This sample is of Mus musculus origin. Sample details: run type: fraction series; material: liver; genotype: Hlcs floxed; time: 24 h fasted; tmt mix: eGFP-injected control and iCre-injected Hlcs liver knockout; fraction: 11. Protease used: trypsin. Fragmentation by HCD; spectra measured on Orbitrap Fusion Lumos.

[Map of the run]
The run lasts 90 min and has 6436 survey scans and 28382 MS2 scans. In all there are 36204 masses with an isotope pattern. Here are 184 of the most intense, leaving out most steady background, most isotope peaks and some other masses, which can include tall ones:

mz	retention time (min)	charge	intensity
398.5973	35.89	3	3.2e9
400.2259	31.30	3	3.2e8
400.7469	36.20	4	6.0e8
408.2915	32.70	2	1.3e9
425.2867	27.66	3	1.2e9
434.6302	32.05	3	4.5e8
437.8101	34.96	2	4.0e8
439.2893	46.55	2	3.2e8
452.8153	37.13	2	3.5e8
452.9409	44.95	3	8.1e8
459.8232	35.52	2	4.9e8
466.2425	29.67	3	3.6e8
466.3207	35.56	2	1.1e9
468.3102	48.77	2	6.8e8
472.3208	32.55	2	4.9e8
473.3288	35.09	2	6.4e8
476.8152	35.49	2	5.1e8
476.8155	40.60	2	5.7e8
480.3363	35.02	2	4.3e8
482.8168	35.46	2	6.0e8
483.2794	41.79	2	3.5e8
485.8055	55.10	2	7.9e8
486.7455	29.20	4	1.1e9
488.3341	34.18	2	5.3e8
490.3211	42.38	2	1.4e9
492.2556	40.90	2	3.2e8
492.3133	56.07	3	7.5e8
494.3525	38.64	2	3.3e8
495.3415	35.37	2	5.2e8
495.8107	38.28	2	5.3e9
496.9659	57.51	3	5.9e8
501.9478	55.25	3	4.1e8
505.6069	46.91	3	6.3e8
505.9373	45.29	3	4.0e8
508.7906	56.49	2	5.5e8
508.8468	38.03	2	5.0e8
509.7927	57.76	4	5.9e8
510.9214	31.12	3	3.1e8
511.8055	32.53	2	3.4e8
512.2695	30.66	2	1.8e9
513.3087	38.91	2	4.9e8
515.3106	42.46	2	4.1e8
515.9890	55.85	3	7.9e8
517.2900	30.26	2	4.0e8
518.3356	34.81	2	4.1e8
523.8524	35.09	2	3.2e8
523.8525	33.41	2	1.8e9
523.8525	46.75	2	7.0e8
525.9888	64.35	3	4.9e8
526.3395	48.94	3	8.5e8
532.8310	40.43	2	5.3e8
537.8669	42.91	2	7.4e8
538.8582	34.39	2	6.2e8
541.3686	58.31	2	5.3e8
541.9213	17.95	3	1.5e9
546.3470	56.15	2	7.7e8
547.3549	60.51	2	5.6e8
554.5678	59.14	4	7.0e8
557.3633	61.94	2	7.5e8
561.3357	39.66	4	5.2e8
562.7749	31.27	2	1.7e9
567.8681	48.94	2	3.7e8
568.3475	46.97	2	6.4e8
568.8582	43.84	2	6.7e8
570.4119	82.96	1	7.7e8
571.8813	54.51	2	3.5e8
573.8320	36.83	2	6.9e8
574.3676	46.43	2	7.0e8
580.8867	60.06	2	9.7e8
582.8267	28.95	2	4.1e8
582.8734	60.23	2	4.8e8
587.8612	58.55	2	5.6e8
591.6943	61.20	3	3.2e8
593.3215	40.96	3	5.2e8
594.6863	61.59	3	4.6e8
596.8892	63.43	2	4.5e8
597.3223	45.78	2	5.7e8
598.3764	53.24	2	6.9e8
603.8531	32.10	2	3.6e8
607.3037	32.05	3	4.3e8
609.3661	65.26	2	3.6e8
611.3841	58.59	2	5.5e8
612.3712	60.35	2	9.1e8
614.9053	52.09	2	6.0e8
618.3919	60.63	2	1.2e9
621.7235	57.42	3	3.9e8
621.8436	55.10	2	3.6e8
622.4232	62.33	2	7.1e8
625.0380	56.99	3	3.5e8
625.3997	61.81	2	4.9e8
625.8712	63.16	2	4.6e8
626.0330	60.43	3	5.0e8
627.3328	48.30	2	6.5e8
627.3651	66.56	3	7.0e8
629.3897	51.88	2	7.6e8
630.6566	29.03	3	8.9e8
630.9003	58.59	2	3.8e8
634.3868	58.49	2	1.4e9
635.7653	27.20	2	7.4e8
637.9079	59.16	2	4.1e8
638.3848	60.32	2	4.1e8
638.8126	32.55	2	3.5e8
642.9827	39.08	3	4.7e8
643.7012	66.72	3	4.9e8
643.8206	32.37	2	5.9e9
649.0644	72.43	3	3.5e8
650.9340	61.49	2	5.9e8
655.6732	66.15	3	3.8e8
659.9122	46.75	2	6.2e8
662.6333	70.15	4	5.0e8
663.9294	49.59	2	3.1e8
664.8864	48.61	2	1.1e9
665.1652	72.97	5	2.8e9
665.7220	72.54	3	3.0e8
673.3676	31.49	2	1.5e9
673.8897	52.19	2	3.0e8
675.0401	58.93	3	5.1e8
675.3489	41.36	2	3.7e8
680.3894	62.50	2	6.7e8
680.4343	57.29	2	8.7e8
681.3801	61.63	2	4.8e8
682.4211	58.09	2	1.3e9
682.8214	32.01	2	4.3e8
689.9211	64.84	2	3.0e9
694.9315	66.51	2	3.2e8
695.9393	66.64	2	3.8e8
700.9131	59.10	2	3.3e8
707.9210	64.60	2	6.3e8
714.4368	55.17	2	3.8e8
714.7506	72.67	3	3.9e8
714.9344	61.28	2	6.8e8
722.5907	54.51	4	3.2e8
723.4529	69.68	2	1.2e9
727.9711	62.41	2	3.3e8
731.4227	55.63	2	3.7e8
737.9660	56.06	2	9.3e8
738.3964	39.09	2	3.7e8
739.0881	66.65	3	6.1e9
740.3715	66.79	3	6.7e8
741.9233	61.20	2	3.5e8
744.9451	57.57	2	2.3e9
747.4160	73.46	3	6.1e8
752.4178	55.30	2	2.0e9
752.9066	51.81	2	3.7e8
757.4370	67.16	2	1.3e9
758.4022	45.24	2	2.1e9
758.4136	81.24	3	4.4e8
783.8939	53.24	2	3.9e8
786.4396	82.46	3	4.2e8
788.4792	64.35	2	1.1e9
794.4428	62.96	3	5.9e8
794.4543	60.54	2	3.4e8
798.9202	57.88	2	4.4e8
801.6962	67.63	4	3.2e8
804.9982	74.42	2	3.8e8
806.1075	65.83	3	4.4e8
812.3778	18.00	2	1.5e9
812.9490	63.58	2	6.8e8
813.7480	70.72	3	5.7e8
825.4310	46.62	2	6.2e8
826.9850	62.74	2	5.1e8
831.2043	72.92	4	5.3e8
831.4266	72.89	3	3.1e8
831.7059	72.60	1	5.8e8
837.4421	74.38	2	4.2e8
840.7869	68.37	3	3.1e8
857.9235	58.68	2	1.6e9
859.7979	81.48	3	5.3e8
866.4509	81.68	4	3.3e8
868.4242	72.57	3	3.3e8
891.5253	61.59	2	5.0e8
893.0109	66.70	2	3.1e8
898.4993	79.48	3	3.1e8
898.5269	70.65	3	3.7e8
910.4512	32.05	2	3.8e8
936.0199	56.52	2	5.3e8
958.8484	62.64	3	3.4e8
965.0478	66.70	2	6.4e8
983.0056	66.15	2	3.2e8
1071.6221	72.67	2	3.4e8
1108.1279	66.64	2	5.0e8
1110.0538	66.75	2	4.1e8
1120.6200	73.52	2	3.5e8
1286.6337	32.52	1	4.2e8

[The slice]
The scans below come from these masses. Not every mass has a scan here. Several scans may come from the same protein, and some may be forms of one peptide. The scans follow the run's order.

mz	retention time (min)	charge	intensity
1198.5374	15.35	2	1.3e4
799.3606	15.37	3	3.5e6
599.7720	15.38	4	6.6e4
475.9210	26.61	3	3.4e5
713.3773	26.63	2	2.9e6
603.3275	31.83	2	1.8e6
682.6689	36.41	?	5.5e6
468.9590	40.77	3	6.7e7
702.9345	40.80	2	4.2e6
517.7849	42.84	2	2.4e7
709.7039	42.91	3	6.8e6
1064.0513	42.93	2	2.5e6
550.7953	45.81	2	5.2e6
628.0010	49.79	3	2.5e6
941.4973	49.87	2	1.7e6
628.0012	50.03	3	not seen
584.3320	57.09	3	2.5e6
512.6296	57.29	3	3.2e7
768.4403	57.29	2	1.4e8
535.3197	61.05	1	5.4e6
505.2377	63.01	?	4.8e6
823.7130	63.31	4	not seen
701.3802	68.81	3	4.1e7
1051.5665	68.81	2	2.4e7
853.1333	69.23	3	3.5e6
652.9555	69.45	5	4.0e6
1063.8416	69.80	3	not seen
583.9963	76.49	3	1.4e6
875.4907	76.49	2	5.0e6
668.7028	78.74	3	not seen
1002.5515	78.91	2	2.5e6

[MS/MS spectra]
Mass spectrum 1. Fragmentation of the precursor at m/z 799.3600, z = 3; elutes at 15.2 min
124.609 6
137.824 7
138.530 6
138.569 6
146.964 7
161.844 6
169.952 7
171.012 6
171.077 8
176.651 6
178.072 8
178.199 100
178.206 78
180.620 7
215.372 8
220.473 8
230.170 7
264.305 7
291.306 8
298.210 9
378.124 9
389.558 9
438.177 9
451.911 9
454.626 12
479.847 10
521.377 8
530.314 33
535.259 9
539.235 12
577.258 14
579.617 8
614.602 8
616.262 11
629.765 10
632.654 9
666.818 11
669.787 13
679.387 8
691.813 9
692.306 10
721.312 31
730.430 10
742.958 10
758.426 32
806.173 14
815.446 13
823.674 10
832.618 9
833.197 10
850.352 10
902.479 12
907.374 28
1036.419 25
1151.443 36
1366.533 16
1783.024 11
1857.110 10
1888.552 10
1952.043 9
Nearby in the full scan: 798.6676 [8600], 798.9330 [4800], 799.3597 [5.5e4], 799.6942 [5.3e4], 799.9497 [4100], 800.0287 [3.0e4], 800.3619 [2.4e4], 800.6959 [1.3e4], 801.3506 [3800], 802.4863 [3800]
Peaks accounted for: [(577.258, "y5"), (721.312, "y7"), (850.352, "y8"), (907.374, "y9"), (1036.419, "y10"), (1151.443, "y11"), (1366.533, "y13"), (530.314, "b3"), (758.426, "b5"), (815.446, "b6"), (902.479, "b7"), (730.430, "a5"), (230.170, "whole tag")]
Putative peptide: K[TMT6plex]GDVEGSQSQDEGEGSGESER
Conf.: 0.98

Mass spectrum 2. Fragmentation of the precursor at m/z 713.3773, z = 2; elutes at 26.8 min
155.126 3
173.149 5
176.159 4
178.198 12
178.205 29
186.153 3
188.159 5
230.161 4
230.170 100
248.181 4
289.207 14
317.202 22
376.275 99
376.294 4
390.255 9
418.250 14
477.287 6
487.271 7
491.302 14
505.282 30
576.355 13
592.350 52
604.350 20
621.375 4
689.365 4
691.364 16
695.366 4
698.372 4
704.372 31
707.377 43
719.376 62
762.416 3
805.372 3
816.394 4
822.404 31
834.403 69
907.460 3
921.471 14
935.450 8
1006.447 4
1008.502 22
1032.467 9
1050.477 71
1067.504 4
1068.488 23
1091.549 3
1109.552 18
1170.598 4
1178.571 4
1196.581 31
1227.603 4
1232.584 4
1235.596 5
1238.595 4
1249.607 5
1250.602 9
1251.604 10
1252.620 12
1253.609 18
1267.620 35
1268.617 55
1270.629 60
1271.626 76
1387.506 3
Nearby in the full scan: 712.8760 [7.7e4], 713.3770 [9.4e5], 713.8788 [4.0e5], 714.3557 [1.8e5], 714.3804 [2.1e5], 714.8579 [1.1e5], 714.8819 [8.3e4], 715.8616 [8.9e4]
Peaks accounted for: [(376.275, "y1"), (491.302, "y2"), (592.350, "y3"), (707.377, "y4"), (822.404, "y5"), (921.471, "y6"), (1008.502, "y7"), (1109.552, "y8"), (317.202, "b1"), (418.250, "b2"), (505.282, "b3"), (604.350, "b4"), (719.376, "b5"), (834.403, "b6"), (935.450, "b7"), (1050.477, "b8"), (689.365, "y4-H2O"), (805.372, "y5-NH3"), (1091.549, "y8-H2O"), (487.271, "b3-H2O"), (816.394, "b6-H2O"), (1032.467, "b8-H2O"), (289.207, "a1"), (390.255, "a2"), (477.287, "a3"), (576.355, "a4"), (907.460, "a7"), (704.372, "prec-H2O²⁺"), (230.170, "whole tag")]
Putative peptide: [TMT6plex]-STSVDDTDK[TMT6plex]
Conf.: 0.99

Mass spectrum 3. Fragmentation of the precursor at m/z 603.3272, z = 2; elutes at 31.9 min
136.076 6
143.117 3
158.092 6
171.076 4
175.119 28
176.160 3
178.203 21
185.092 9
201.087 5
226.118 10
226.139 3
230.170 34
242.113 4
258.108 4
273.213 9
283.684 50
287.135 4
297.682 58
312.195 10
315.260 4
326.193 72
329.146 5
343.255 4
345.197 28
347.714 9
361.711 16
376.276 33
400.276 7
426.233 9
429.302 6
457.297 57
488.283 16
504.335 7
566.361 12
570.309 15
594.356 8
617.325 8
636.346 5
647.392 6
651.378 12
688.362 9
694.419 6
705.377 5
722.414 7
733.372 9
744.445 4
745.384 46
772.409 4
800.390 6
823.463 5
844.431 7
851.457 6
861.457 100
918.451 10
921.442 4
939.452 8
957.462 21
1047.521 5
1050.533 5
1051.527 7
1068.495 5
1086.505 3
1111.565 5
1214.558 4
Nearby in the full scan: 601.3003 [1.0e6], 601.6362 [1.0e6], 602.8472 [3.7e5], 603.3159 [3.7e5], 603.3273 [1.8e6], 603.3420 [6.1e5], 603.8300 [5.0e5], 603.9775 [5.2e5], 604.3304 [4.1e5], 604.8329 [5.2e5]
Peaks accounted for: [(175.119, "y1"), (636.346, "y5"), (861.457, "y7"), (345.197, "b1"), (570.309, "b3"), (733.372, "b4"), (918.451, "b6"), (158.092, "y1-NH3"), (844.431, "y7-NH3"), (705.377, "a4"), (136.076, "imm. Y"), (230.170, "whole tag")]
Putative peptide: [TMT6plex]-DPQYQGLR
Conf.: 0.99

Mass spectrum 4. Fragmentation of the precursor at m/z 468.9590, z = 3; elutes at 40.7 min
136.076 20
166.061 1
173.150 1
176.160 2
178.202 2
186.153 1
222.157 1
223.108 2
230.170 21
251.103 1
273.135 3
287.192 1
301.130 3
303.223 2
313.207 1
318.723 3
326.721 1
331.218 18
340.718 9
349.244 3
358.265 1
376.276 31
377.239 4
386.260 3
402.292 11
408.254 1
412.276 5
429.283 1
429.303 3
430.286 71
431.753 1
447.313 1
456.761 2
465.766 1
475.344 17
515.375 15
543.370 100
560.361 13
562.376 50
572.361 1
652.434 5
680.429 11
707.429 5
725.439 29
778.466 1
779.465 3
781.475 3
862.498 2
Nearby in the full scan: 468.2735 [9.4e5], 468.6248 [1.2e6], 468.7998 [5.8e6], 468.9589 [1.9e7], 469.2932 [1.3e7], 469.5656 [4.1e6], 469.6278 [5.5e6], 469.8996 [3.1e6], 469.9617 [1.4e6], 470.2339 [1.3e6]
Peaks accounted for: [(376.276, "y1"), (475.344, "y2"), (562.376, "y3"), (725.439, "y4"), (862.498, "y5"), (431.753, "y5²⁺"), (331.218, "b1"), (430.286, "b2"), (543.370, "b3"), (680.429, "b4"), (340.718, "b4²⁺"), (465.766, "b6²⁺"), (358.265, "y1-H2O"), (707.429, "y4-H2O"), (412.276, "b2-H2O"), (456.761, "b6-H2O²⁺"), (303.223, "a1"), (402.292, "a2"), (515.375, "a3"), (652.434, "a4"), (223.108, "int(YS-CO)"), (251.103, "int(YS)"), (273.135, "int(HY-CO)"), (301.130, "int(HY)"), (136.076, "imm. Y"), (230.170, "whole tag")]
Putative peptide: [TMT6plex]-TVIHYSVK[TMT6plex]
Conf.: 0.99

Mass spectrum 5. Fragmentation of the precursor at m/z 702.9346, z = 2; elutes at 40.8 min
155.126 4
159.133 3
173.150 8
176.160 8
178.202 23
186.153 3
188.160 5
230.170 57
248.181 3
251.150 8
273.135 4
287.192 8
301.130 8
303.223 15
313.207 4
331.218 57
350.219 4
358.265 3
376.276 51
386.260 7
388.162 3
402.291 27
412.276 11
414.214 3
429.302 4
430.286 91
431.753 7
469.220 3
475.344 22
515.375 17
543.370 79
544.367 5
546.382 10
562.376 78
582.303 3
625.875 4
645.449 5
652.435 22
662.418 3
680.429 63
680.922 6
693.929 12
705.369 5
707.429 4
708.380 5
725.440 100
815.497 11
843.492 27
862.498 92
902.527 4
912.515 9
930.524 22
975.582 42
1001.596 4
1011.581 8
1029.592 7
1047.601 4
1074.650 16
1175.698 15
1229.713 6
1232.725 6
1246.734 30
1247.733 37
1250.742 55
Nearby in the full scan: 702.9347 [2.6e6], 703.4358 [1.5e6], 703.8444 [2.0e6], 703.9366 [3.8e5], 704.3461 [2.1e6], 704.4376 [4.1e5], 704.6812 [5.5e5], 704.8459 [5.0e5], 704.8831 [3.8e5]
The same neutral mass as scan 4, at another charge and at about the same time. Recurring here: scan 4's b3, b4, y1, y2, y3, y4, y5 and y5²⁺.
Peaks accounted for: [(376.276, "y1"), (475.344, "y2"), (562.376, "y3"), (725.440, "y4"), (862.498, "y5"), (431.753, "y5²⁺"), (975.582, "y6"), (1074.650, "y7"), (331.218, "b1"), (430.286, "b2"), (543.370, "b3"), (680.429, "b4"), (843.492, "b5"), (930.524, "b6"), (1029.592, "b7"), (358.265, "y1-H2O"), (544.367, "y3-H2O"), (707.429, "y4-H2O"), (412.276, "b2-H2O"), (662.418, "b4-H2O"), (912.515, "b6-H2O"), (1011.581, "b7-H2O"), (303.223, "a1"), (402.291, "a2"), (515.375, "a3"), (652.435, "a4"), (815.497, "a5"), (902.527, "a6"), (1001.596, "a7"), (693.929, "prec-H2O²⁺"), (251.150, "int(IH)"), (273.135, "int(HY-CO)"), (301.130, "int(HY)"), (350.219, "int(VIH)"), (388.162, "int(HYS)"), (414.214, "int(IHY)"), (230.170, "whole tag")]
Putative peptide: [TMT6plex]-TVIHYSVK[TMT6plex]
Conf.: 0.99

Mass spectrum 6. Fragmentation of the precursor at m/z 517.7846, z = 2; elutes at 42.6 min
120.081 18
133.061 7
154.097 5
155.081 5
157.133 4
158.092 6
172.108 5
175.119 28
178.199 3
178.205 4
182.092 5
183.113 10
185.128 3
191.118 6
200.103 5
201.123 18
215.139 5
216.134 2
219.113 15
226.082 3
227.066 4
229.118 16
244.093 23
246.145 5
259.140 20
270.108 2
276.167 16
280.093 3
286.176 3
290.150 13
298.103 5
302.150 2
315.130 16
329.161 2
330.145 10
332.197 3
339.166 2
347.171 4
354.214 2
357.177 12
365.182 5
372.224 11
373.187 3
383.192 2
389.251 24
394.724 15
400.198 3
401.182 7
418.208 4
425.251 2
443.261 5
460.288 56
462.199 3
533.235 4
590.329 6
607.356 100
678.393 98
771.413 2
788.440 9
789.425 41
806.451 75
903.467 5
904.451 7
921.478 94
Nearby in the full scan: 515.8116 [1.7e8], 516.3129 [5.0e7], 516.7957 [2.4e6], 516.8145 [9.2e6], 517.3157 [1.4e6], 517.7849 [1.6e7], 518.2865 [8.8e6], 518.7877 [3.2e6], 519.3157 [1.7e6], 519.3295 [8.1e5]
Peaks accounted for: [(175.119, "y1"), (276.167, "y2"), (389.251, "y3"), (460.288, "y4"), (607.356, "y5"), (678.393, "y6"), (806.451, "y7"), (921.478, "y8"), (229.118, "b2"), (357.177, "b3"), (158.092, "y1-NH3"), (259.140, "y2-NH3"), (372.224, "y3-NH3"), (443.261, "y4-NH3"), (590.329, "y5-NH3"), (788.440, "y7-H2O"), (789.425, "y7-NH3"), (394.724, "y7-H2O²⁺"), (903.467, "y8-H2O"), (904.451, "y8-NH3"), (339.166, "b3-H2O"), (201.123, "a2"), (157.133, "int(AL-CO)"), (172.108, "int(QA-CO)"), (185.128, "int(AL)"), (191.118, "int(AF-CO)"), (200.103, "int(QA)"), (215.139, "int(LT)"), (219.113, "int(AF)"), (244.093, "int(DQ)"), (286.176, "int(ALT)"), (290.150, "int(AFA)"), (315.130, "int(DQA)"), (332.197, "int(FAL)"), (347.171, "int(QAF)"), (418.208, "int(QAFA)"), (462.199, "int(DQAF)"), (120.081, "imm. F")]
Putative peptide: IDQAFALTR
Conf.: 0.99

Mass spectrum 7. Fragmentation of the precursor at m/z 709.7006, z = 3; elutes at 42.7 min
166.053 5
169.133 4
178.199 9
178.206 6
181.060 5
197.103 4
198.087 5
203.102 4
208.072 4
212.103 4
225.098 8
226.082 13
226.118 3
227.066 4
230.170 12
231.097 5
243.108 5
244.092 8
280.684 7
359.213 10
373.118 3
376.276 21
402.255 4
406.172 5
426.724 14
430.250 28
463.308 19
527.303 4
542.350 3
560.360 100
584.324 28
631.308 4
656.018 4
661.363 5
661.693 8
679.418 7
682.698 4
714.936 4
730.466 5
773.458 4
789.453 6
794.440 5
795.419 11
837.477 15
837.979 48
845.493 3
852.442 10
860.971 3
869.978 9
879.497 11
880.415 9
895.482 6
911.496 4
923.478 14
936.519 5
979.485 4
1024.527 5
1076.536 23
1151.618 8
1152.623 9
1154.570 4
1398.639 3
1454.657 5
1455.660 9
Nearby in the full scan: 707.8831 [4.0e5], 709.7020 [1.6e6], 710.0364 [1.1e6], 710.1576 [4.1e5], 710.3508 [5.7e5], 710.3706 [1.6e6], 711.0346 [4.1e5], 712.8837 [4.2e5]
Peaks accounted for: [(376.276, "y1"), (463.308, "y2"), (560.360, "y3"), (280.684, "y3²⁺"), (730.466, "y5"), (845.493, "y6"), (359.213, "b1"), (430.250, "b2"), (527.303, "b3"), (584.324, "b4"), (795.419, "b6"), (852.442, "b7"), (923.478, "b8"), (1024.527, "b9"), (1454.657, "b13"), (542.350, "y3-H2O"), (402.255, "a2"), (895.482, "a8"), (203.102, "int(TE-CO)"), (212.103, "int(PN)"), (226.118, "int(APG)"), (231.097, "int(TE)"), (243.108, "int(NGA)"), (230.170, "whole tag"), (1455.660, "b13 13C")]
Putative peptide: [TMT6plex]-EAPGPNGATEEDGIPSK[TMT6plex]
Conf.: 0.99

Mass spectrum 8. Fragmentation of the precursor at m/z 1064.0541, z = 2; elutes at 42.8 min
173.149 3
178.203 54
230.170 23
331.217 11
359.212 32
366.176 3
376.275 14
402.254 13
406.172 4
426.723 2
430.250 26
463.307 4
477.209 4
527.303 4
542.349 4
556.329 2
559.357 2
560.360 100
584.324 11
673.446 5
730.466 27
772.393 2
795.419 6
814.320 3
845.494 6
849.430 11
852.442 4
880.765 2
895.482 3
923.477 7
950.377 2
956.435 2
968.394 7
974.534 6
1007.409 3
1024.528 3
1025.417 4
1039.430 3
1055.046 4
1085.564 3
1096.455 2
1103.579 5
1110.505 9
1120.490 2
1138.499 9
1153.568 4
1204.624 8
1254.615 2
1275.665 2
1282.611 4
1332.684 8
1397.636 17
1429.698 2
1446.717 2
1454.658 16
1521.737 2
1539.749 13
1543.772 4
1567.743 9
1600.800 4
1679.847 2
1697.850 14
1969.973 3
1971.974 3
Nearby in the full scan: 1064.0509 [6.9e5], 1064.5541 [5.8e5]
The same neutral mass as scan 7, at another charge and at about the same time. Shared peaks include scan 7's b8, b9, b13, y1, y2, y3, y5 and y6.
Peaks accounted for: [(376.275, "y1"), (463.307, "y2"), (560.360, "y3"), (673.446, "y4"), (730.466, "y5"), (845.494, "y6"), (974.534, "y7"), (1103.579, "y8"), (1204.624, "y9"), (1275.665, "y10"), (1332.684, "y11"), (1446.717, "y12"), (1543.772, "y13"), (772.393, "y13²⁺"), (1600.800, "y14"), (1697.850, "y15"), (849.430, "y15²⁺"), (359.212, "b1"), (430.250, "b2"), (527.303, "b3"), (584.324, "b4"), (795.419, "b6"), (852.442, "b7"), (923.477, "b8"), (1024.528, "b9"), (1153.568, "b10"), (1282.611, "b11"), (1397.636, "b12"), (1454.658, "b13"), (1567.743, "b14"), (542.349, "y3-H2O"), (1085.564, "y8-H2O"), (1429.698, "y12-NH3"), (1679.847, "y15-H2O"), (331.217, "a1"), (402.254, "a2"), (556.329, "a4"), (895.482, "a8"), (1254.615, "a11"), (1539.749, "a14"), (1055.046, "prec-H2O²⁺"), (366.176, "int(PGPN)"), (230.170, "whole tag")]
Putative peptide: [TMT6plex]-EAPGPNGATEEDGIPSK[TMT6plex]
Conf.: 0.99

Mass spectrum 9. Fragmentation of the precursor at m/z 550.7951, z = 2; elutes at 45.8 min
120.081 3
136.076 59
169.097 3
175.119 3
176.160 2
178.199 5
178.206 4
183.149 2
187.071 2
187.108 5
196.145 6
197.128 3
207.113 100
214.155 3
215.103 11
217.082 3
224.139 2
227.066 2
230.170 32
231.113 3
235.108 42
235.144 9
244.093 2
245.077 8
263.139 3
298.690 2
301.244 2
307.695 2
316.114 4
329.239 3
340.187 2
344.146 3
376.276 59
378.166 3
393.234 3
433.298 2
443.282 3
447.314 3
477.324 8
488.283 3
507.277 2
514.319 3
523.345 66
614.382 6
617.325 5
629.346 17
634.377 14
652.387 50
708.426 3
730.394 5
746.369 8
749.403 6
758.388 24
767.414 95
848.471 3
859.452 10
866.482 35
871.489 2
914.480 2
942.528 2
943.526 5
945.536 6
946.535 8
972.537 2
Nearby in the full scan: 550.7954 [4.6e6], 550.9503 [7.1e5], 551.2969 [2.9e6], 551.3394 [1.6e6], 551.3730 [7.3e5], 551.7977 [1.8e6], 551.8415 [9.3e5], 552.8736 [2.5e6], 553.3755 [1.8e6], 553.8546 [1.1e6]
Peaks accounted for: [(376.276, "y1"), (523.345, "y2"), (652.387, "y3"), (767.414, "y4"), (866.482, "y5"), (235.108, "b2"), (634.377, "y3-H2O"), (749.403, "y4-H2O"), (848.471, "y5-H2O"), (207.113, "a2"), (187.108, "int(VD-CO)"), (215.103, "int(VD)"), (217.082, "int(DE-CO)"), (227.066, "int(DE-H2O)"), (235.144, "int(YV-CO)"), (245.077, "int(DE)"), (263.139, "int(YV)"), (344.146, "int(VDE)"), (378.166, "int(YVD)"), (120.081, "imm. F"), (136.076, "imm. Y"), (230.170, "whole tag")]
Putative peptide: AYVDEFK[TMT6plex]
Conf.: 0.98

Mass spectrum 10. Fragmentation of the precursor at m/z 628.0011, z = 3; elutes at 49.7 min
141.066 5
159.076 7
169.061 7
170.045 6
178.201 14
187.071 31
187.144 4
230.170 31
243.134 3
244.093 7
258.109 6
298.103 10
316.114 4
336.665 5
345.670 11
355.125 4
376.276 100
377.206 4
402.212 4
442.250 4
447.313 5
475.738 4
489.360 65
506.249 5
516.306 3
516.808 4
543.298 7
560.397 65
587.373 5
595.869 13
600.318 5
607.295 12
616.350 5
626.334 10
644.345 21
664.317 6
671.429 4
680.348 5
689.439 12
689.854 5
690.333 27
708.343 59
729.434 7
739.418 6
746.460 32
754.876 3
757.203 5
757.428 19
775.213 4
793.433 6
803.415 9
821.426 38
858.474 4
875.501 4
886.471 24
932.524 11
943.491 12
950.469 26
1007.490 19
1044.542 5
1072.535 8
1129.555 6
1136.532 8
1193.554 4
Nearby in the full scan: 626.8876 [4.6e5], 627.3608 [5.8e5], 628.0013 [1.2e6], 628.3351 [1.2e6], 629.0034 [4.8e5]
Peaks accounted for: [(376.276, "y1"), (489.360, "y2"), (560.397, "y3"), (689.439, "y4"), (746.460, "y5"), (875.501, "y6"), (932.524, "y7"), (377.206, "b1"), (506.249, "b2"), (607.295, "b3"), (708.343, "b4"), (821.426, "b5"), (950.469, "b6"), (1007.490, "b7"), (1136.532, "b8"), (1193.554, "b9"), (671.429, "y4-H2O"), (729.434, "y5-NH3"), (858.474, "y6-NH3"), (1044.542, "y8-NH3"), (442.250, "b2-CH4SO"), (543.298, "b3-CH4SO"), (644.345, "b4-CH4SO"), (690.333, "b4-H2O"), (757.428, "b5-CH4SO"), (803.415, "b5-H2O"), (886.471, "b6-CH4SO"), (943.491, "b7-CH4SO"), (1072.535, "b8-CH4SO"), (1129.555, "b9-CH4SO"), (680.348, "a4"), (793.433, "a5"), (159.076, "int(EG-CO)"), (169.061, "int(EG-H2O)"), (187.071, "int(EG)"), (243.134, "int(IE)"), (244.093, "int(GEG)"), (258.109, "int(GEA)"), (298.103, "int(EGE-H2O)"), (316.114, "int(EGE)"), (230.170, "whole tag")]
Putative peptide: [TMT6plex]-M[Oxidation]ETTIEGEGEALK[TMT6plex]
Conf.: 0.99

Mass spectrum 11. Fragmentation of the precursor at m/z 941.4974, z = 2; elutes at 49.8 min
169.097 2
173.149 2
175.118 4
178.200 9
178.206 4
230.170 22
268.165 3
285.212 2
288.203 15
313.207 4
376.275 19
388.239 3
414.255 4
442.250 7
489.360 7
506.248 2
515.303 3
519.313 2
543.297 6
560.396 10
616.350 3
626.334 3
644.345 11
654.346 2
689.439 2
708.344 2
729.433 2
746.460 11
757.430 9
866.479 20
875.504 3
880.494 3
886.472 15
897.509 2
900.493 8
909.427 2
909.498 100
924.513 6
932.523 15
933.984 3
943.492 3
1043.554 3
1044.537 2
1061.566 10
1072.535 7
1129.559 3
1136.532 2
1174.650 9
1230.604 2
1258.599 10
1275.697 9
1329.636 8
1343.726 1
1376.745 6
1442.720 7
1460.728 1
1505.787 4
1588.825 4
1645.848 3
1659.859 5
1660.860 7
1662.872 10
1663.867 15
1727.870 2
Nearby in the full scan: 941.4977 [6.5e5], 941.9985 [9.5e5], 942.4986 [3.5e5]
Same neutral mass as scan 10, in a different charge state and at about the same time. Recurring here: that scan's b8, y1, y2, y3, y4, y5, y6 and y7.
Peaks accounted for: [(376.275, "y1"), (489.360, "y2"), (560.396, "y3"), (689.439, "y4"), (746.460, "y5"), (875.504, "y6"), (932.523, "y7"), (1061.566, "y8"), (1174.650, "y9"), (1275.697, "y10"), (1376.745, "y11"), (1505.787, "y12"), (506.248, "b2"), (708.344, "b4"), (1136.532, "b8"), (729.433, "y5-NH3"), (1043.554, "y8-H2O"), (1044.537, "y8-NH3"), (442.250, "b2-CH4SO"), (543.297, "b3-CH4SO"), (644.345, "b4-CH4SO"), (757.430, "b5-CH4SO"), (886.472, "b6-CH4SO"), (943.492, "b7-CH4SO"), (1072.535, "b8-CH4SO"), (1129.559, "b9-CH4SO"), (1258.599, "b10-CH4SO"), (1329.636, "b11-CH4SO"), (1442.720, "b12-CH4SO"), (909.498, "prec-CH4SO²⁺"), (230.170, "whole tag")]
Putative peptide: [TMT6plex]-M[Oxidation]ETTIEGEGEALK[TMT6plex]
Conf.: 0.99

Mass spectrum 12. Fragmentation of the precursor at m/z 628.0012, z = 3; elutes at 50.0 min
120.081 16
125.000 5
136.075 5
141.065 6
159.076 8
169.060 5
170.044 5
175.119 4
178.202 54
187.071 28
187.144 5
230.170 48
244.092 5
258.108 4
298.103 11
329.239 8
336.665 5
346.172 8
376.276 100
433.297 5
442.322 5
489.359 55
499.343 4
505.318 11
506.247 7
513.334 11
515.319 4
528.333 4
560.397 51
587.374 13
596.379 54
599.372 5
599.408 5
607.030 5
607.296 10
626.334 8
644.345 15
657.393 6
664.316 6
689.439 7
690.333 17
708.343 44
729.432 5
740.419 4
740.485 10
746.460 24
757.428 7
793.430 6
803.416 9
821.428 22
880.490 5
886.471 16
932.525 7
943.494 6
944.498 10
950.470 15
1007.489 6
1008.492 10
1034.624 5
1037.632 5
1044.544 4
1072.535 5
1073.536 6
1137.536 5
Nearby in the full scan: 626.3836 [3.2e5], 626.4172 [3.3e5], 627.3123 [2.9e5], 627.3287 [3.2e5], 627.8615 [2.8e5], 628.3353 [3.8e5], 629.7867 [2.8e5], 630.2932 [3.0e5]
Same precursor as scan 10 and at about the same time. Shared peaks include scan 10's b6, b7, y1, y2, y3, y4, y5 and y7.
Peaks accounted for: [(376.276, "y1"), (489.359, "y2"), (560.397, "y3"), (689.439, "y4"), (746.460, "y5"), (932.525, "y7"), (506.247, "b2"), (607.296, "b3"), (708.343, "b4"), (821.428, "b5"), (950.470, "b6"), (1007.489, "b7"), (729.432, "y5-NH3"), (1044.544, "y8-NH3"), (644.345, "b4-CH4SO"), (690.333, "b4-H2O"), (757.428, "b5-CH4SO"), (803.416, "b5-H2O"), (886.471, "b6-CH4SO"), (943.494, "b7-CH4SO"), (1072.535, "b8-CH4SO"), (793.430, "a5"), (159.076, "int(EG-CO)"), (169.060, "int(EG-H2O)"), (187.071, "int(EG)"), (244.092, "int(GEG)"), (258.108, "int(GEA)"), (230.170, "whole tag"), (1073.536, "b8-CH4SO 13C")]
Putative peptide: [TMT6plex]-M[Oxidation]ETTIEGEGEALK[TMT6plex]
Conf.: 0.99

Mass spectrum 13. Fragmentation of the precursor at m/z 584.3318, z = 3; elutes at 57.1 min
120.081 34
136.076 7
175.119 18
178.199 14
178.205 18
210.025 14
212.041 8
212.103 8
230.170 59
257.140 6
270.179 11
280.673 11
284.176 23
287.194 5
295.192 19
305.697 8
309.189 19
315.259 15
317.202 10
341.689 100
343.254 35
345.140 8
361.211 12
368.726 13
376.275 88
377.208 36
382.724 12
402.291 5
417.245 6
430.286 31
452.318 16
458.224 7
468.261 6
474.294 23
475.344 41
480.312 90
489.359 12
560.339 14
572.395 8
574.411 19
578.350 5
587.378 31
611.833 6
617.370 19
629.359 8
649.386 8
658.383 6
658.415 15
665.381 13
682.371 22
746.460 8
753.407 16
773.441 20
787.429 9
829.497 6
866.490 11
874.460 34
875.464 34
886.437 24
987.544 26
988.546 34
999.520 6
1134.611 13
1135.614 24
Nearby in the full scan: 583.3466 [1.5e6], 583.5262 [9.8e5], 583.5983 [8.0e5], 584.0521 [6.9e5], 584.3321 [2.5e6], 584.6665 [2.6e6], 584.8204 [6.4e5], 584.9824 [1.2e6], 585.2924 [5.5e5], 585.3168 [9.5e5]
Peaks accounted for: [(175.119, "y1"), (417.245, "y3"), (658.383, "y5"), (787.429, "y6"), (874.460, "y7"), (987.544, "y8"), (1134.611, "y9"), (343.254, "b1"), (480.312, "b2"), (617.370, "b3"), (309.189, "b3²⁺"), (382.724, "b4²⁺"), (315.259, "a1"), (452.318, "a2"), (345.140, "int(SEQ)"), (458.224, "int(LSEQ)"), (120.081, "imm. F"), (230.170, "whole tag"), (875.464, "y7 13C")]
Putative peptide: [TMT6plex]-IHHFLSEQLLER
Conf.: 0.99

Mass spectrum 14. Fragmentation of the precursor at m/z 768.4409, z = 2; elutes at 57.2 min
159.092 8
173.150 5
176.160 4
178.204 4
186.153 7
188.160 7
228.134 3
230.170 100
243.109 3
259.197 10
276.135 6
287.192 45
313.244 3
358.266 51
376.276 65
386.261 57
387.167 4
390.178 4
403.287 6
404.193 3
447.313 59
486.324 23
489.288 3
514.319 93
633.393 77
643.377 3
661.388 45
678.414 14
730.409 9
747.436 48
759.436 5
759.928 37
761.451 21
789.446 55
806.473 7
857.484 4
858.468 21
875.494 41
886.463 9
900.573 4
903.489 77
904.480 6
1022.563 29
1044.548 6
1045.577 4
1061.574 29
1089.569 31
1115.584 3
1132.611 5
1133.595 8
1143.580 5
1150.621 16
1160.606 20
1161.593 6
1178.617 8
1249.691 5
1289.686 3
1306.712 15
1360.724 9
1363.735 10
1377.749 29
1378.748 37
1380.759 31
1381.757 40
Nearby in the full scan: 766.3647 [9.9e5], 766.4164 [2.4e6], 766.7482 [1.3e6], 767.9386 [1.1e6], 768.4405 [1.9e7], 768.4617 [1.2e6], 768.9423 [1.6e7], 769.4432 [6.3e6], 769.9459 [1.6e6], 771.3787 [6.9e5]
Peaks accounted for: [(376.276, "y1"), (447.313, "y2"), (633.393, "y3"), (747.436, "y4"), (875.494, "y5"), (1022.563, "y6"), (1150.621, "y7"), (1249.691, "y8"), (287.192, "b1"), (386.261, "b2"), (514.319, "b3"), (661.388, "b4"), (789.446, "b5"), (903.489, "b6"), (1089.569, "b7"), (1160.606, "b8"), (730.409, "y4-NH3"), (858.468, "y5-NH3"), (1133.595, "y7-NH3"), (643.377, "b4-H2O"), (886.463, "b6-NH3"), (1143.580, "b8-NH3"), (259.197, "a1"), (358.266, "a2"), (486.324, "a3"), (761.451, "a5"), (1061.574, "a7"), (1132.611, "a8"), (759.436, "prec-H2O²⁺"), (759.928, "prec-NH3²⁺"), (228.134, "int(VQ)"), (243.109, "int(QN)"), (276.135, "int(QF)"), (390.178, "int(FQN)"), (404.193, "int(QFQ)"), (159.092, "imm. W"), (230.170, "whole tag")]
Putative peptide: [TMT6plex]-GVQFQNWAK[TMT6plex]
Conf.: 0.99

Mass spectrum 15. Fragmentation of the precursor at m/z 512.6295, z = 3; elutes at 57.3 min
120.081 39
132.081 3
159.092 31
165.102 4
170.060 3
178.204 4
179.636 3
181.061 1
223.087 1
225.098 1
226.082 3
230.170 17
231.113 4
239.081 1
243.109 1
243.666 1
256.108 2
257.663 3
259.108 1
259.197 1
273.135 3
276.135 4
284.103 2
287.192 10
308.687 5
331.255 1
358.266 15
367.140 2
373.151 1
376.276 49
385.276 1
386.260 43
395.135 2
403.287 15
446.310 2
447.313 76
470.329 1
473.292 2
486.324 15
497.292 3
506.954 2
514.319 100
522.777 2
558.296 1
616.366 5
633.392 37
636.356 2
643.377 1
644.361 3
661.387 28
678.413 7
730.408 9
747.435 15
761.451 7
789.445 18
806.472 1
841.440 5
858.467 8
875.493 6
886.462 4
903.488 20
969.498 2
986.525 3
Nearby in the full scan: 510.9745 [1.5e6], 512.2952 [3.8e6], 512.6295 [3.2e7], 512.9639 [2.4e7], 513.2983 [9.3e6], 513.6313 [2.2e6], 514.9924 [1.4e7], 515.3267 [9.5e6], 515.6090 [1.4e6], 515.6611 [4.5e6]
The same neutral mass as scan 14, in a different charge state and at about the same time. The peaks in common include scan 14's b4, b5, b6, y1, y2, y3, y4 and y5.
Peaks accounted for: [(376.276, "y1"), (447.313, "y2"), (633.392, "y3"), (747.435, "y4"), (875.493, "y5"), (287.192, "b1"), (386.260, "b2"), (514.319, "b3"), (661.387, "b4"), (789.445, "b5"), (903.488, "b6"), (616.366, "y3-NH3"), (308.687, "y3-NH3²⁺"), (730.408, "y4-NH3"), (858.467, "y5-NH3"), (497.292, "b3-NH3"), (643.377, "b4-H2O"), (644.361, "b4-NH3"), (886.462, "b6-NH3"), (259.197, "a1"), (358.266, "a2"), (486.324, "a3"), (761.451, "a5"), (506.954, "prec-NH3³⁺"), (243.109, "int(QN)"), (276.135, "int(QF)"), (120.081, "imm. F"), (159.092, "imm. W"), (230.170, "whole tag")]
Putative peptide: [TMT6plex]-GVQFQNWAK[TMT6plex]
Conf.: 0.99

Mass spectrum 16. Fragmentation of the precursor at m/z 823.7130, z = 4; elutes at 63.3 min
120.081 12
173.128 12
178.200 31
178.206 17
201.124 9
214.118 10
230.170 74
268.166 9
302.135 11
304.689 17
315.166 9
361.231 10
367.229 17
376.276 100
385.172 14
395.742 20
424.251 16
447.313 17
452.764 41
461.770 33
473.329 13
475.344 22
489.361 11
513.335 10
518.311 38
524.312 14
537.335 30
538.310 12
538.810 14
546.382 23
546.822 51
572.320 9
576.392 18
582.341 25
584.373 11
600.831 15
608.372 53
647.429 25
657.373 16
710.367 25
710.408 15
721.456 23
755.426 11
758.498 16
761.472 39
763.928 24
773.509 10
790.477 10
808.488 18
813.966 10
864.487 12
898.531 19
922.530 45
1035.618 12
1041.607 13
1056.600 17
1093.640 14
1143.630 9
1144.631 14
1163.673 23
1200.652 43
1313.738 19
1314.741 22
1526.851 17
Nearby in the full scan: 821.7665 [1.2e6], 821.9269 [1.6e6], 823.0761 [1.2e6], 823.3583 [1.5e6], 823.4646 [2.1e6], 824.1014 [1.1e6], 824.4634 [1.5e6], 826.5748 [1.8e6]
Peaks accounted for: [(376.276, "y1"), (489.361, "y2"), (546.382, "y3"), (647.429, "y4"), (761.472, "y5"), (898.531, "y6"), (1056.600, "y8"), (1143.630, "y9"), (572.320, "y9²⁺"), (1200.652, "y10"), (600.831, "y10²⁺"), (1313.738, "y11"), (657.373, "y11²⁺"), (1526.851, "y14"), (763.928, "y14²⁺"), (367.229, "b1"), (424.251, "b2"), (537.335, "b3"), (608.372, "b4"), (304.689, "b4²⁺"), (721.456, "b5"), (361.231, "b5²⁺"), (808.488, "b6"), (922.530, "b7"), (461.770, "b7²⁺"), (1035.618, "b8"), (518.311, "b8²⁺"), (546.822, "b9²⁺"), (1163.673, "b10"), (582.341, "b10²⁺"), (790.477, "b6-H2O"), (395.742, "b6-H2O²⁺"), (452.764, "b7-H2O²⁺"), (538.310, "b9-NH3²⁺"), (173.128, "int(LS-CO)"), (201.124, "int(LS)"), (214.118, "int(VGG)"), (302.135, "int(VSD)"), (315.166, "int(LSN)"), (230.170, "whole tag"), (538.810, "b9-NH3²⁺ 13C"), (1144.631, "y9 13C"), (1314.741, "y11 13C")]
Putative peptide: [TMT6plex]-HGLALSNLGAVSDVTVGGVIGSGTHNTGIK[TMT6plex] with an M+2 precursor
Conf.: 0.99

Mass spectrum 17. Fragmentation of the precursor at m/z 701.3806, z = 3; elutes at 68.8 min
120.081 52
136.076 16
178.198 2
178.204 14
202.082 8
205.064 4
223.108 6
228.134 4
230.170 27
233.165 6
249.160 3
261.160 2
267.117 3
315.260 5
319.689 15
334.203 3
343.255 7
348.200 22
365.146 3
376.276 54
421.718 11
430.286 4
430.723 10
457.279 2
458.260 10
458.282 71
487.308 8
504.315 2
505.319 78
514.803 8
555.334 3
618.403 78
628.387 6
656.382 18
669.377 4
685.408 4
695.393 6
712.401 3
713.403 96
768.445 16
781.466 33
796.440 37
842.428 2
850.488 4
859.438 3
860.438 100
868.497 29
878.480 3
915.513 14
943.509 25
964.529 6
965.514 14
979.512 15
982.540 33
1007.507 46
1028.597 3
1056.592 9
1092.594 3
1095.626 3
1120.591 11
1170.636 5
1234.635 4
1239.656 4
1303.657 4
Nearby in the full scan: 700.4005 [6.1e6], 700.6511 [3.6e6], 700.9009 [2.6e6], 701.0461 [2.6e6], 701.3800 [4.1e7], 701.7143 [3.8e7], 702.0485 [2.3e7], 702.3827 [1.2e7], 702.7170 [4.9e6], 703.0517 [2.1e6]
Peaks accounted for: [(376.276, "y1"), (505.319, "y2"), (618.403, "y3"), (781.466, "y4"), (868.497, "y5"), (982.540, "y6"), (1095.626, "y7"), (343.255, "b1"), (458.282, "b2"), (555.334, "b3"), (656.382, "b4"), (713.403, "b5"), (860.438, "b6"), (1007.507, "b7"), (1120.591, "b8"), (1234.635, "b9"), (487.308, "y2-H2O"), (850.488, "y5-H2O"), (964.529, "y6-H2O"), (965.514, "y6-NH3"), (695.393, "b5-H2O"), (796.440, "b6-CH4SO"), (842.428, "b6-H2O"), (943.509, "b7-CH4SO"), (1056.592, "b8-CH4SO"), (1170.636, "b9-CH4SO"), (1303.657, "b10-H2O"), (315.260, "a1"), (430.286, "a2"), (628.387, "a4"), (685.408, "a5"), (979.512, "a7"), (1092.594, "a8"), (202.082, "int(NS)"), (205.064, "int(GM[Oxidation])"), (228.134, "int(LN)"), (233.165, "int(FL-CO)"), (261.160, "int(FL)"), (365.146, "int(NSY)"), (120.081, "imm. F"), (136.076, "imm. Y"), (230.170, "whole tag")]
Putative peptide: [TMT6plex]-LDPTGM[Oxidation]FLNSYLEK[TMT6plex]
Conf.: 0.99

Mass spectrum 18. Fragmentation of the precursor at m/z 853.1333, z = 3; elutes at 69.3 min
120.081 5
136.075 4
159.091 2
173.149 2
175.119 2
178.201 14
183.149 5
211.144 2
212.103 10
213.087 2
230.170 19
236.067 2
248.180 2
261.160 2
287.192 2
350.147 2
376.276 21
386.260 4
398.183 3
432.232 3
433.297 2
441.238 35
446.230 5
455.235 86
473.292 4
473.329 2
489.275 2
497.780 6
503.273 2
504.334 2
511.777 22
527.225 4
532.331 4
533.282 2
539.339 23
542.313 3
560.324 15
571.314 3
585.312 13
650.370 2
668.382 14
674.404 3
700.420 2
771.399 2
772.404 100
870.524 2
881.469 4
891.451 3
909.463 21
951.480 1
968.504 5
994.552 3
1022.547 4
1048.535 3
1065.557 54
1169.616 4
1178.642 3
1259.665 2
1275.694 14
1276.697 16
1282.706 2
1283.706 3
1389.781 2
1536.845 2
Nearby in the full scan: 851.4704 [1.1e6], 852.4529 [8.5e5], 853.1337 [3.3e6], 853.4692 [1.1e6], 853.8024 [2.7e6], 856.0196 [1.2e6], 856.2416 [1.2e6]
Peaks accounted for: [(376.276, "y1"), (539.339, "y2"), (668.382, "y3"), (968.504, "y5"), (1065.557, "y6"), (533.282, "y6²⁺"), (1178.642, "y7"), (1275.694, "y8"), (287.192, "b1"), (386.260, "b2"), (473.292, "b3"), (560.324, "b4"), (772.404, "b6"), (909.463, "b7"), (455.235, "b7²⁺"), (1022.547, "b8"), (511.777, "b8²⁺"), (1169.616, "b9"), (585.312, "b9²⁺"), (1282.706, "b10"), (650.370, "y3-H2O"), (951.480, "y5-NH3"), (1048.535, "y6-NH3"), (542.313, "b4-H2O"), (891.451, "b7-H2O"), (446.230, "b7-H2O²⁺"), (532.331, "a4"), (881.469, "a7"), (994.552, "a8"), (183.149, "int(LP-CO)"), (211.144, "int(LP)"), (212.103, "int(PN)"), (213.087, "int(PD)"), (261.160, "int(IF)"), (350.147, "int(PDH)"), (398.183, "int(PNW)"), (527.225, "int(PNWE)"), (120.081, "imm. F"), (136.075, "imm. Y"), (159.091, "imm. W"), (230.170, "whole tag"), (1276.697, "y8 13C")]
Putative peptide: [TMT6plex]-GVSSPDHIFLPIPNWEYK[TMT6plex]
Conf.: 0.99

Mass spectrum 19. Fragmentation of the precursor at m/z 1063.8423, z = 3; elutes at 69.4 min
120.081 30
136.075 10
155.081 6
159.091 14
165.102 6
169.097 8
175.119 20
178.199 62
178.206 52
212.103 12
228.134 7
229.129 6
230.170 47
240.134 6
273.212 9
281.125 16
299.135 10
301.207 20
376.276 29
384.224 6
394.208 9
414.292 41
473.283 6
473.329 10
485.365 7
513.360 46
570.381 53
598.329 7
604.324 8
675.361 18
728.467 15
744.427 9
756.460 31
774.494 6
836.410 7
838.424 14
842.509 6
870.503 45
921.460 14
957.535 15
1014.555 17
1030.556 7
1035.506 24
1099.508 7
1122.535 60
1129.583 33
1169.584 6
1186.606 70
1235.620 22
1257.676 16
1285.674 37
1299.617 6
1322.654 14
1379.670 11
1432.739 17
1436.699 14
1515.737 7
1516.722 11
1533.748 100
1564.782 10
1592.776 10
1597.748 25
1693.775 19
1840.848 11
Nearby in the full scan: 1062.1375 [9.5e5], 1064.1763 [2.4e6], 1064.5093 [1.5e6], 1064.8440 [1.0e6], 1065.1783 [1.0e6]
Peaks accounted for: [(175.119, "y1"), (473.283, "y4"), (604.324, "y5"), (675.361, "y6"), (838.424, "y7"), (1099.508, "y9"), (1299.617, "y11"), (1597.748, "y15"), (301.207, "b1"), (414.292, "b2"), (513.360, "b3"), (570.381, "b4"), (756.460, "b5"), (870.503, "b6"), (957.535, "b7"), (1014.555, "b8"), (1129.583, "b9"), (1186.606, "b10"), (1285.674, "b11"), (1432.739, "b12"), (1592.776, "b13"), (229.129, "y2-NH3"), (921.460, "y8-CH4SO"), (1035.506, "y9-CH4SO"), (1122.535, "y10-CH4SO"), (1235.620, "y11-CH4SO"), (1322.654, "y12-CH4SO"), (1379.670, "y13-CH4SO"), (1436.699, "y14-CH4SO"), (1533.748, "y15-CH4SO"), (1693.775, "y16-CH4SO"), (1840.848, "y17-CH4SO"), (1169.584, "b10-NH3"), (273.212, "a1"), (485.365, "a3"), (728.467, "a5"), (842.509, "a6"), (1257.676, "a11"), (1564.782, "a13"), (155.081, "int(PG)"), (212.103, "int(PGG)"), (228.134, "int(NL)"), (299.135, "int(PGGS)"), (120.081, "imm. F"), (136.075, "imm. Y"), (159.091, "imm. W"), (230.170, "whole tag")]
Putative peptide: [TMT6plex]-ALVGWNSGDGVFC[Carbamidomethyl]PGGSISNM[Oxidation]YAMNLAR
Conf.: 0.99

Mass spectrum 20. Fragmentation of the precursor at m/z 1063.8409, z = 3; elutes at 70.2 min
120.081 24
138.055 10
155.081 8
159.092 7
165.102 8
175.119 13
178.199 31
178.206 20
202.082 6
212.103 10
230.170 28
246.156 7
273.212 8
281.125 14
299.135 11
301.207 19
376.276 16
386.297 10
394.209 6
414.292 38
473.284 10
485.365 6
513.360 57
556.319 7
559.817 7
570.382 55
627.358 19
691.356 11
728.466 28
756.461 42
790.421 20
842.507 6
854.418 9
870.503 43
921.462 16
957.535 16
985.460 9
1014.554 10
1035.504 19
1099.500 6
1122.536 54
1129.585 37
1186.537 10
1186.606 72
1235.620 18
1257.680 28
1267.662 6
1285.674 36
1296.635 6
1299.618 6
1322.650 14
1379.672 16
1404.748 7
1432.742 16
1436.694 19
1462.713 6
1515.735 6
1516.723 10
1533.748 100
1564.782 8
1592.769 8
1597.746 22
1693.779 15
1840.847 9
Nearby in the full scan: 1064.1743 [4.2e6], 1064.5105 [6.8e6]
The same precursor as scan 19. A modification may sit on another residue here, which would move the fragments between the two sites. Recurring here: that scan's b11, b12, b13, y1, y4, y9, y11 and y15.
Peaks accounted for: [(175.119, "y1"), (246.156, "y2"), (473.284, "y4"), (691.356, "y6"), (854.418, "y7"), (985.460, "y8"), (1099.500, "y9"), (1186.537, "y10"), (1299.618, "y11"), (1597.746, "y15"), (301.207, "b1"), (414.292, "b2"), (513.360, "b3"), (570.382, "b4"), (756.461, "b5"), (870.503, "b6"), (957.535, "b7"), (1014.554, "b8"), (1129.585, "b9"), (1186.606, "b10"), (1285.674, "b11"), (1432.742, "b12"), (1592.769, "b13"), (556.319, "y5-CH4SO"), (627.358, "y6-CH4SO"), (790.421, "y7-CH4SO"), (921.462, "y8-CH4SO"), (1035.504, "y9-CH4SO"), (1122.536, "y10-CH4SO"), (1235.620, "y11-CH4SO"), (1322.650, "y12-CH4SO"), (1379.672, "y13-CH4SO"), (1436.694, "y14-CH4SO"), (1533.748, "y15-CH4SO"), (1693.779, "y16-CH4SO"), (1840.847, "y17-CH4SO"), (1267.662, "b11-H2O"), (273.212, "a1"), (386.297, "a2"), (485.365, "a3"), (728.466, "a5"), (842.507, "a6"), (1257.680, "a11"), (1404.748, "a12"), (1564.782, "a13"), (155.081, "int(PG)"), (202.082, "int(NS)"), (212.103, "int(PGG)"), (299.135, "int(PGGS)"), (120.081, "imm. F"), (159.092, "imm. W"), (230.170, "whole tag")]
Putative peptide: [TMT6plex]-ALVGWNSGDGVFC[Carbamidomethyl]PGGSISNMYAM[Oxidation]NLAR
Conf.: 0.99

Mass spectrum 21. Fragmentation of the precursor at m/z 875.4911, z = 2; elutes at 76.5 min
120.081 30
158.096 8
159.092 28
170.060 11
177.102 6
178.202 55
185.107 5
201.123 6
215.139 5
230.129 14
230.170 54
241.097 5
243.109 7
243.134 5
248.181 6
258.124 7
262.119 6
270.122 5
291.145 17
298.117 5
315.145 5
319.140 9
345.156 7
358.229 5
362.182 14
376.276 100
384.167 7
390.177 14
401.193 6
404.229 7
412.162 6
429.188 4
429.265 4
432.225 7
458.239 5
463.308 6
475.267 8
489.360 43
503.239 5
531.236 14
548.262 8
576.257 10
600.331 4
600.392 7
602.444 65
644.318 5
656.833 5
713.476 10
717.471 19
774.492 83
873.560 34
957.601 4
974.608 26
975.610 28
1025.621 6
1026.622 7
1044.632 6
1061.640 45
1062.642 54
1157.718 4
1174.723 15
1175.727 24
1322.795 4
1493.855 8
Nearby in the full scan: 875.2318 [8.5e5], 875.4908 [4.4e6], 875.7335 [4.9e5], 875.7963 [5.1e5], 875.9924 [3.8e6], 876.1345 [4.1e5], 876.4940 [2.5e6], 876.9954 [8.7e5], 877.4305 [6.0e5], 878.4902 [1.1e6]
Peaks accounted for: [(376.276, "y1"), (489.360, "y2"), (602.444, "y3"), (717.471, "y4"), (774.492, "y5"), (873.560, "y6"), (974.608, "y7"), (1061.640, "y8"), (1174.723, "y9"), (258.124, "b2"), (315.145, "b3"), (429.188, "b5"), (576.257, "b6"), (230.129, "a2"), (401.193, "a5"), (548.262, "a6"), (201.123, "int(LS)"), (243.109, "int(AGGG)"), (262.119, "int(GGF)"), (319.140, "int(GGGF)"), (120.081, "imm. F"), (159.092, "imm. W"), (230.170, "whole tag"), (975.610, "y7 13C"), (1062.642, "y8 13C")]
Putative peptide: WAGGGFLSTVGDLLK[TMT6plex]
Conf.: 0.99

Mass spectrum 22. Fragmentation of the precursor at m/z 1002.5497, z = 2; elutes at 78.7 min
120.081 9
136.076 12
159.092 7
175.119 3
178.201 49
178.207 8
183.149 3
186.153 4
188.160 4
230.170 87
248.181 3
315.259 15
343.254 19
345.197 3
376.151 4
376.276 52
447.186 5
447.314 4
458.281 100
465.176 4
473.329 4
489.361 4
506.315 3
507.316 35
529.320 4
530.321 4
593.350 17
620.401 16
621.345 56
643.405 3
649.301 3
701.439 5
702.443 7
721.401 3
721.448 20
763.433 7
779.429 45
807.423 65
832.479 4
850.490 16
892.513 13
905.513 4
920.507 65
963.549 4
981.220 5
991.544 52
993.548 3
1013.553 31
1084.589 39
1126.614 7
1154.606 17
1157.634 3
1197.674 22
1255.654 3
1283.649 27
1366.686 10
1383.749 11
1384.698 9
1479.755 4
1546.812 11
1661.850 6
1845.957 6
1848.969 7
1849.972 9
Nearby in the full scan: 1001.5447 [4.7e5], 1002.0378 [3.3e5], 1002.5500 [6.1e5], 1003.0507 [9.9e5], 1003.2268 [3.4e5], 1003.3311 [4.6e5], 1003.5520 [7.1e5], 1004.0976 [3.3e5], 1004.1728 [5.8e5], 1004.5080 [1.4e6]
Peaks accounted for: [(376.276, "y1"), (507.316, "y2"), (620.401, "y3"), (721.448, "y4"), (850.490, "y5"), (1013.553, "y6"), (1084.589, "y7"), (1197.674, "y8"), (1383.749, "y9"), (1546.812, "y10"), (1661.850, "y11"), (343.254, "b1"), (458.281, "b2"), (621.345, "b3"), (807.423, "b4"), (920.507, "b5"), (991.544, "b6"), (1154.606, "b7"), (1283.649, "b8"), (1384.698, "b9"), (832.479, "y5-H2O"), (1366.686, "b9-H2O"), (315.259, "a1"), (593.350, "a3"), (779.429, "a4"), (892.513, "a5"), (963.549, "a6"), (1126.614, "a7"), (1255.654, "a8"), (993.548, "prec-H2O²⁺"), (465.176, "int(DYW)"), (136.076, "imm. Y"), (159.092, "imm. W"), (230.170, "whole tag")]
Putative peptide: [TMT6plex]-LDYWLAYETIMK[TMT6plex]
Conf.: 0.99

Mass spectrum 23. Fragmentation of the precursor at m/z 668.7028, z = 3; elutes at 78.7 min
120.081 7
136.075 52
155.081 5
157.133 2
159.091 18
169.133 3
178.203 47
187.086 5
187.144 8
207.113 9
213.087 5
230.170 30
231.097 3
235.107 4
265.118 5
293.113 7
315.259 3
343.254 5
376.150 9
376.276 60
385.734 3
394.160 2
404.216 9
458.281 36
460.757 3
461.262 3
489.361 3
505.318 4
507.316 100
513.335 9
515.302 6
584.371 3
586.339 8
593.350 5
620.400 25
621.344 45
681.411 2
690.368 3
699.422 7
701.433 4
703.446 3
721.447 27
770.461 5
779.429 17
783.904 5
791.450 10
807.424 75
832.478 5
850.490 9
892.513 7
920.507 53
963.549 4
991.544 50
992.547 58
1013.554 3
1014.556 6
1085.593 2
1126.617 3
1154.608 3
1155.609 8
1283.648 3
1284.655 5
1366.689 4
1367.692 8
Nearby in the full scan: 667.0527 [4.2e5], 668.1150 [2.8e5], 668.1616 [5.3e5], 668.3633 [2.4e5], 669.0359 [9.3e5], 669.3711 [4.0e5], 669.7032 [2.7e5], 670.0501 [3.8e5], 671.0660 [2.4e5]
Same neutral mass as scan 22, in a different charge state and at about the same time. The peaks in common include that scan's b7, b8, y1, y2, y3, y4, y5 and y6.
Peaks accounted for: [(376.276, "y1"), (507.316, "y2"), (620.400, "y3"), (721.447, "y4"), (850.490, "y5"), (1013.554, "y6"), (343.254, "b1"), (458.281, "b2"), (621.344, "b3"), (807.424, "b4"), (920.507, "b5"), (991.544, "b6"), (1154.608, "b7"), (1283.648, "b8"), (832.478, "y5-H2O"), (1366.689, "b9-H2O"), (315.259, "a1"), (593.350, "a3"), (779.429, "a4"), (892.513, "a5"), (963.549, "a6"), (1126.617, "a7"), (207.113, "int(AY-CO)"), (213.087, "int(ET-H2O)"), (231.097, "int(ET)"), (235.107, "int(AY)"), (265.118, "int(YE-CO)"), (293.113, "int(YE)"), (376.150, "int(YET-H2O)"), (394.160, "int(YET)"), (136.075, "imm. Y"), (159.091, "imm. W"), (230.170, "whole tag"), (992.547, "b6 13C"), (1284.655, "b8 13C")]
Putative peptide: [TMT6plex]-LDYWLAYETIMK[TMT6plex]
Conf.: 0.99

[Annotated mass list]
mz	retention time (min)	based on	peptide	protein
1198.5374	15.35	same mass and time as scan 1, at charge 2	K[TMT6plex]GDVEGSQSQDEGEGSGESER	Smc3
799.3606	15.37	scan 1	K[TMT6plex]GDVEGSQSQDEGEGSGESER	Smc3
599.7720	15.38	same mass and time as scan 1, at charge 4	K[TMT6plex]GDVEGSQSQDEGEGSGESER	Smc3
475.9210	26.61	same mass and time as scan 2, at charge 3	[TMT6plex]-STSVDDTDK[TMT6plex]	Cobll1
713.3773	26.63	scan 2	[TMT6plex]-STSVDDTDK[TMT6plex]	Cobll1
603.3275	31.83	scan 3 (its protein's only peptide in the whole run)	[TMT6plex]-DPQYQGLR	Sars2 (rests on one peptide)
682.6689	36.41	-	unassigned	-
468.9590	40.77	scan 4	[TMT6plex]-TVIHYSVK[TMT6plex]	Csad
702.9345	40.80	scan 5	[TMT6plex]-TVIHYSVK[TMT6plex]	Csad
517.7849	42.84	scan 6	IDQAFALTR	Csad
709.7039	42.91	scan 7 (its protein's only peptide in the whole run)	[TMT6plex]-EAPGPNGATEEDGIPSK[TMT6plex]	Pcyt1a (rests on one peptide)
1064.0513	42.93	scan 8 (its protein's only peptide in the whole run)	[TMT6plex]-EAPGPNGATEEDGIPSK[TMT6plex]	Pcyt1a (rests on one peptide)
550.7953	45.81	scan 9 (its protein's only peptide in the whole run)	AYVDEFK[TMT6plex]	Rnpep (rests on one peptide)
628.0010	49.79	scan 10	[TMT6plex]-M[Oxidation]ETTIEGEGEALK[TMT6plex]	Cobll1
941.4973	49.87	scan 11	[TMT6plex]-M[Oxidation]ETTIEGEGEALK[TMT6plex]	Cobll1
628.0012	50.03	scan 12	[TMT6plex]-M[Oxidation]ETTIEGEGEALK[TMT6plex]	Cobll1
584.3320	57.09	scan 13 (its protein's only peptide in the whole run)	[TMT6plex]-IHHFLSEQLLER	Dtx3l (rests on one peptide)
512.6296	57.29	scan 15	[TMT6plex]-GVQFQNWAK[TMT6plex]	Gulo
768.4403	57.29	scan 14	[TMT6plex]-GVQFQNWAK[TMT6plex]	Gulo
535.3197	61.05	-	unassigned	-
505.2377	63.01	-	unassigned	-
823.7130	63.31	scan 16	[TMT6plex]-HGLALSNLGAVSDVTVGGVIGSGTHNTGIK[TMT6plex] with an M+2 precursor	Gulo
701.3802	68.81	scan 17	[TMT6plex]-LDPTGM[Oxidation]FLNSYLEK[TMT6plex]	Gulo
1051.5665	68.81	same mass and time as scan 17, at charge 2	[TMT6plex]-LDPTGM[Oxidation]FLNSYLEK[TMT6plex]	Gulo
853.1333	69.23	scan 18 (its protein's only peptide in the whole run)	[TMT6plex]-GVSSPDHIFLPIPNWEYK[TMT6plex]	Itgav (rests on one peptide)
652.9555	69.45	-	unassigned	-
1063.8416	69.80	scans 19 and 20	[TMT6plex]-ALVGWNSGDGVFC[Carbamidomethyl]PGGSISNM[Oxidation]YAMNLAR	Csad
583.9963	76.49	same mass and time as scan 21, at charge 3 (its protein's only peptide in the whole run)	WAGGGFLSTVGDLLK[TMT6plex]	Lactb (rests on one peptide)
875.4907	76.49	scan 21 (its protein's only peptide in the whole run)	WAGGGFLSTVGDLLK[TMT6plex]	Lactb (rests on one peptide)
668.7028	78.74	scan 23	[TMT6plex]-LDYWLAYETIMK[TMT6plex]	Gulo
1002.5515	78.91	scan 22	[TMT6plex]-LDYWLAYETIMK[TMT6plex]	Gulo

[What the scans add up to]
- Scans 2, 10, 11 and 12: 2 peptides of Cordon-bleu protein-like 1 (Cobll1, Q3UMF0). These scans cover residues 364-372 and 622-634 of its 1273 residues.
- Scans 4, 5, 6, 19 and 20: 3 peptides of Cysteine sulfinic acid decarboxylase (Csad, Q9DBE0). These scans cover residues 76-83, 137-164 and 381-389 of its 493 residues.
- Scans 14, 15, 16, 17, 22 and 23: 4 peptides of L-gulonolactone oxidase (Gulo, P58710). These scans cover residues 7-15, 103-132, 377-388 and 424-437 of its 440 residues.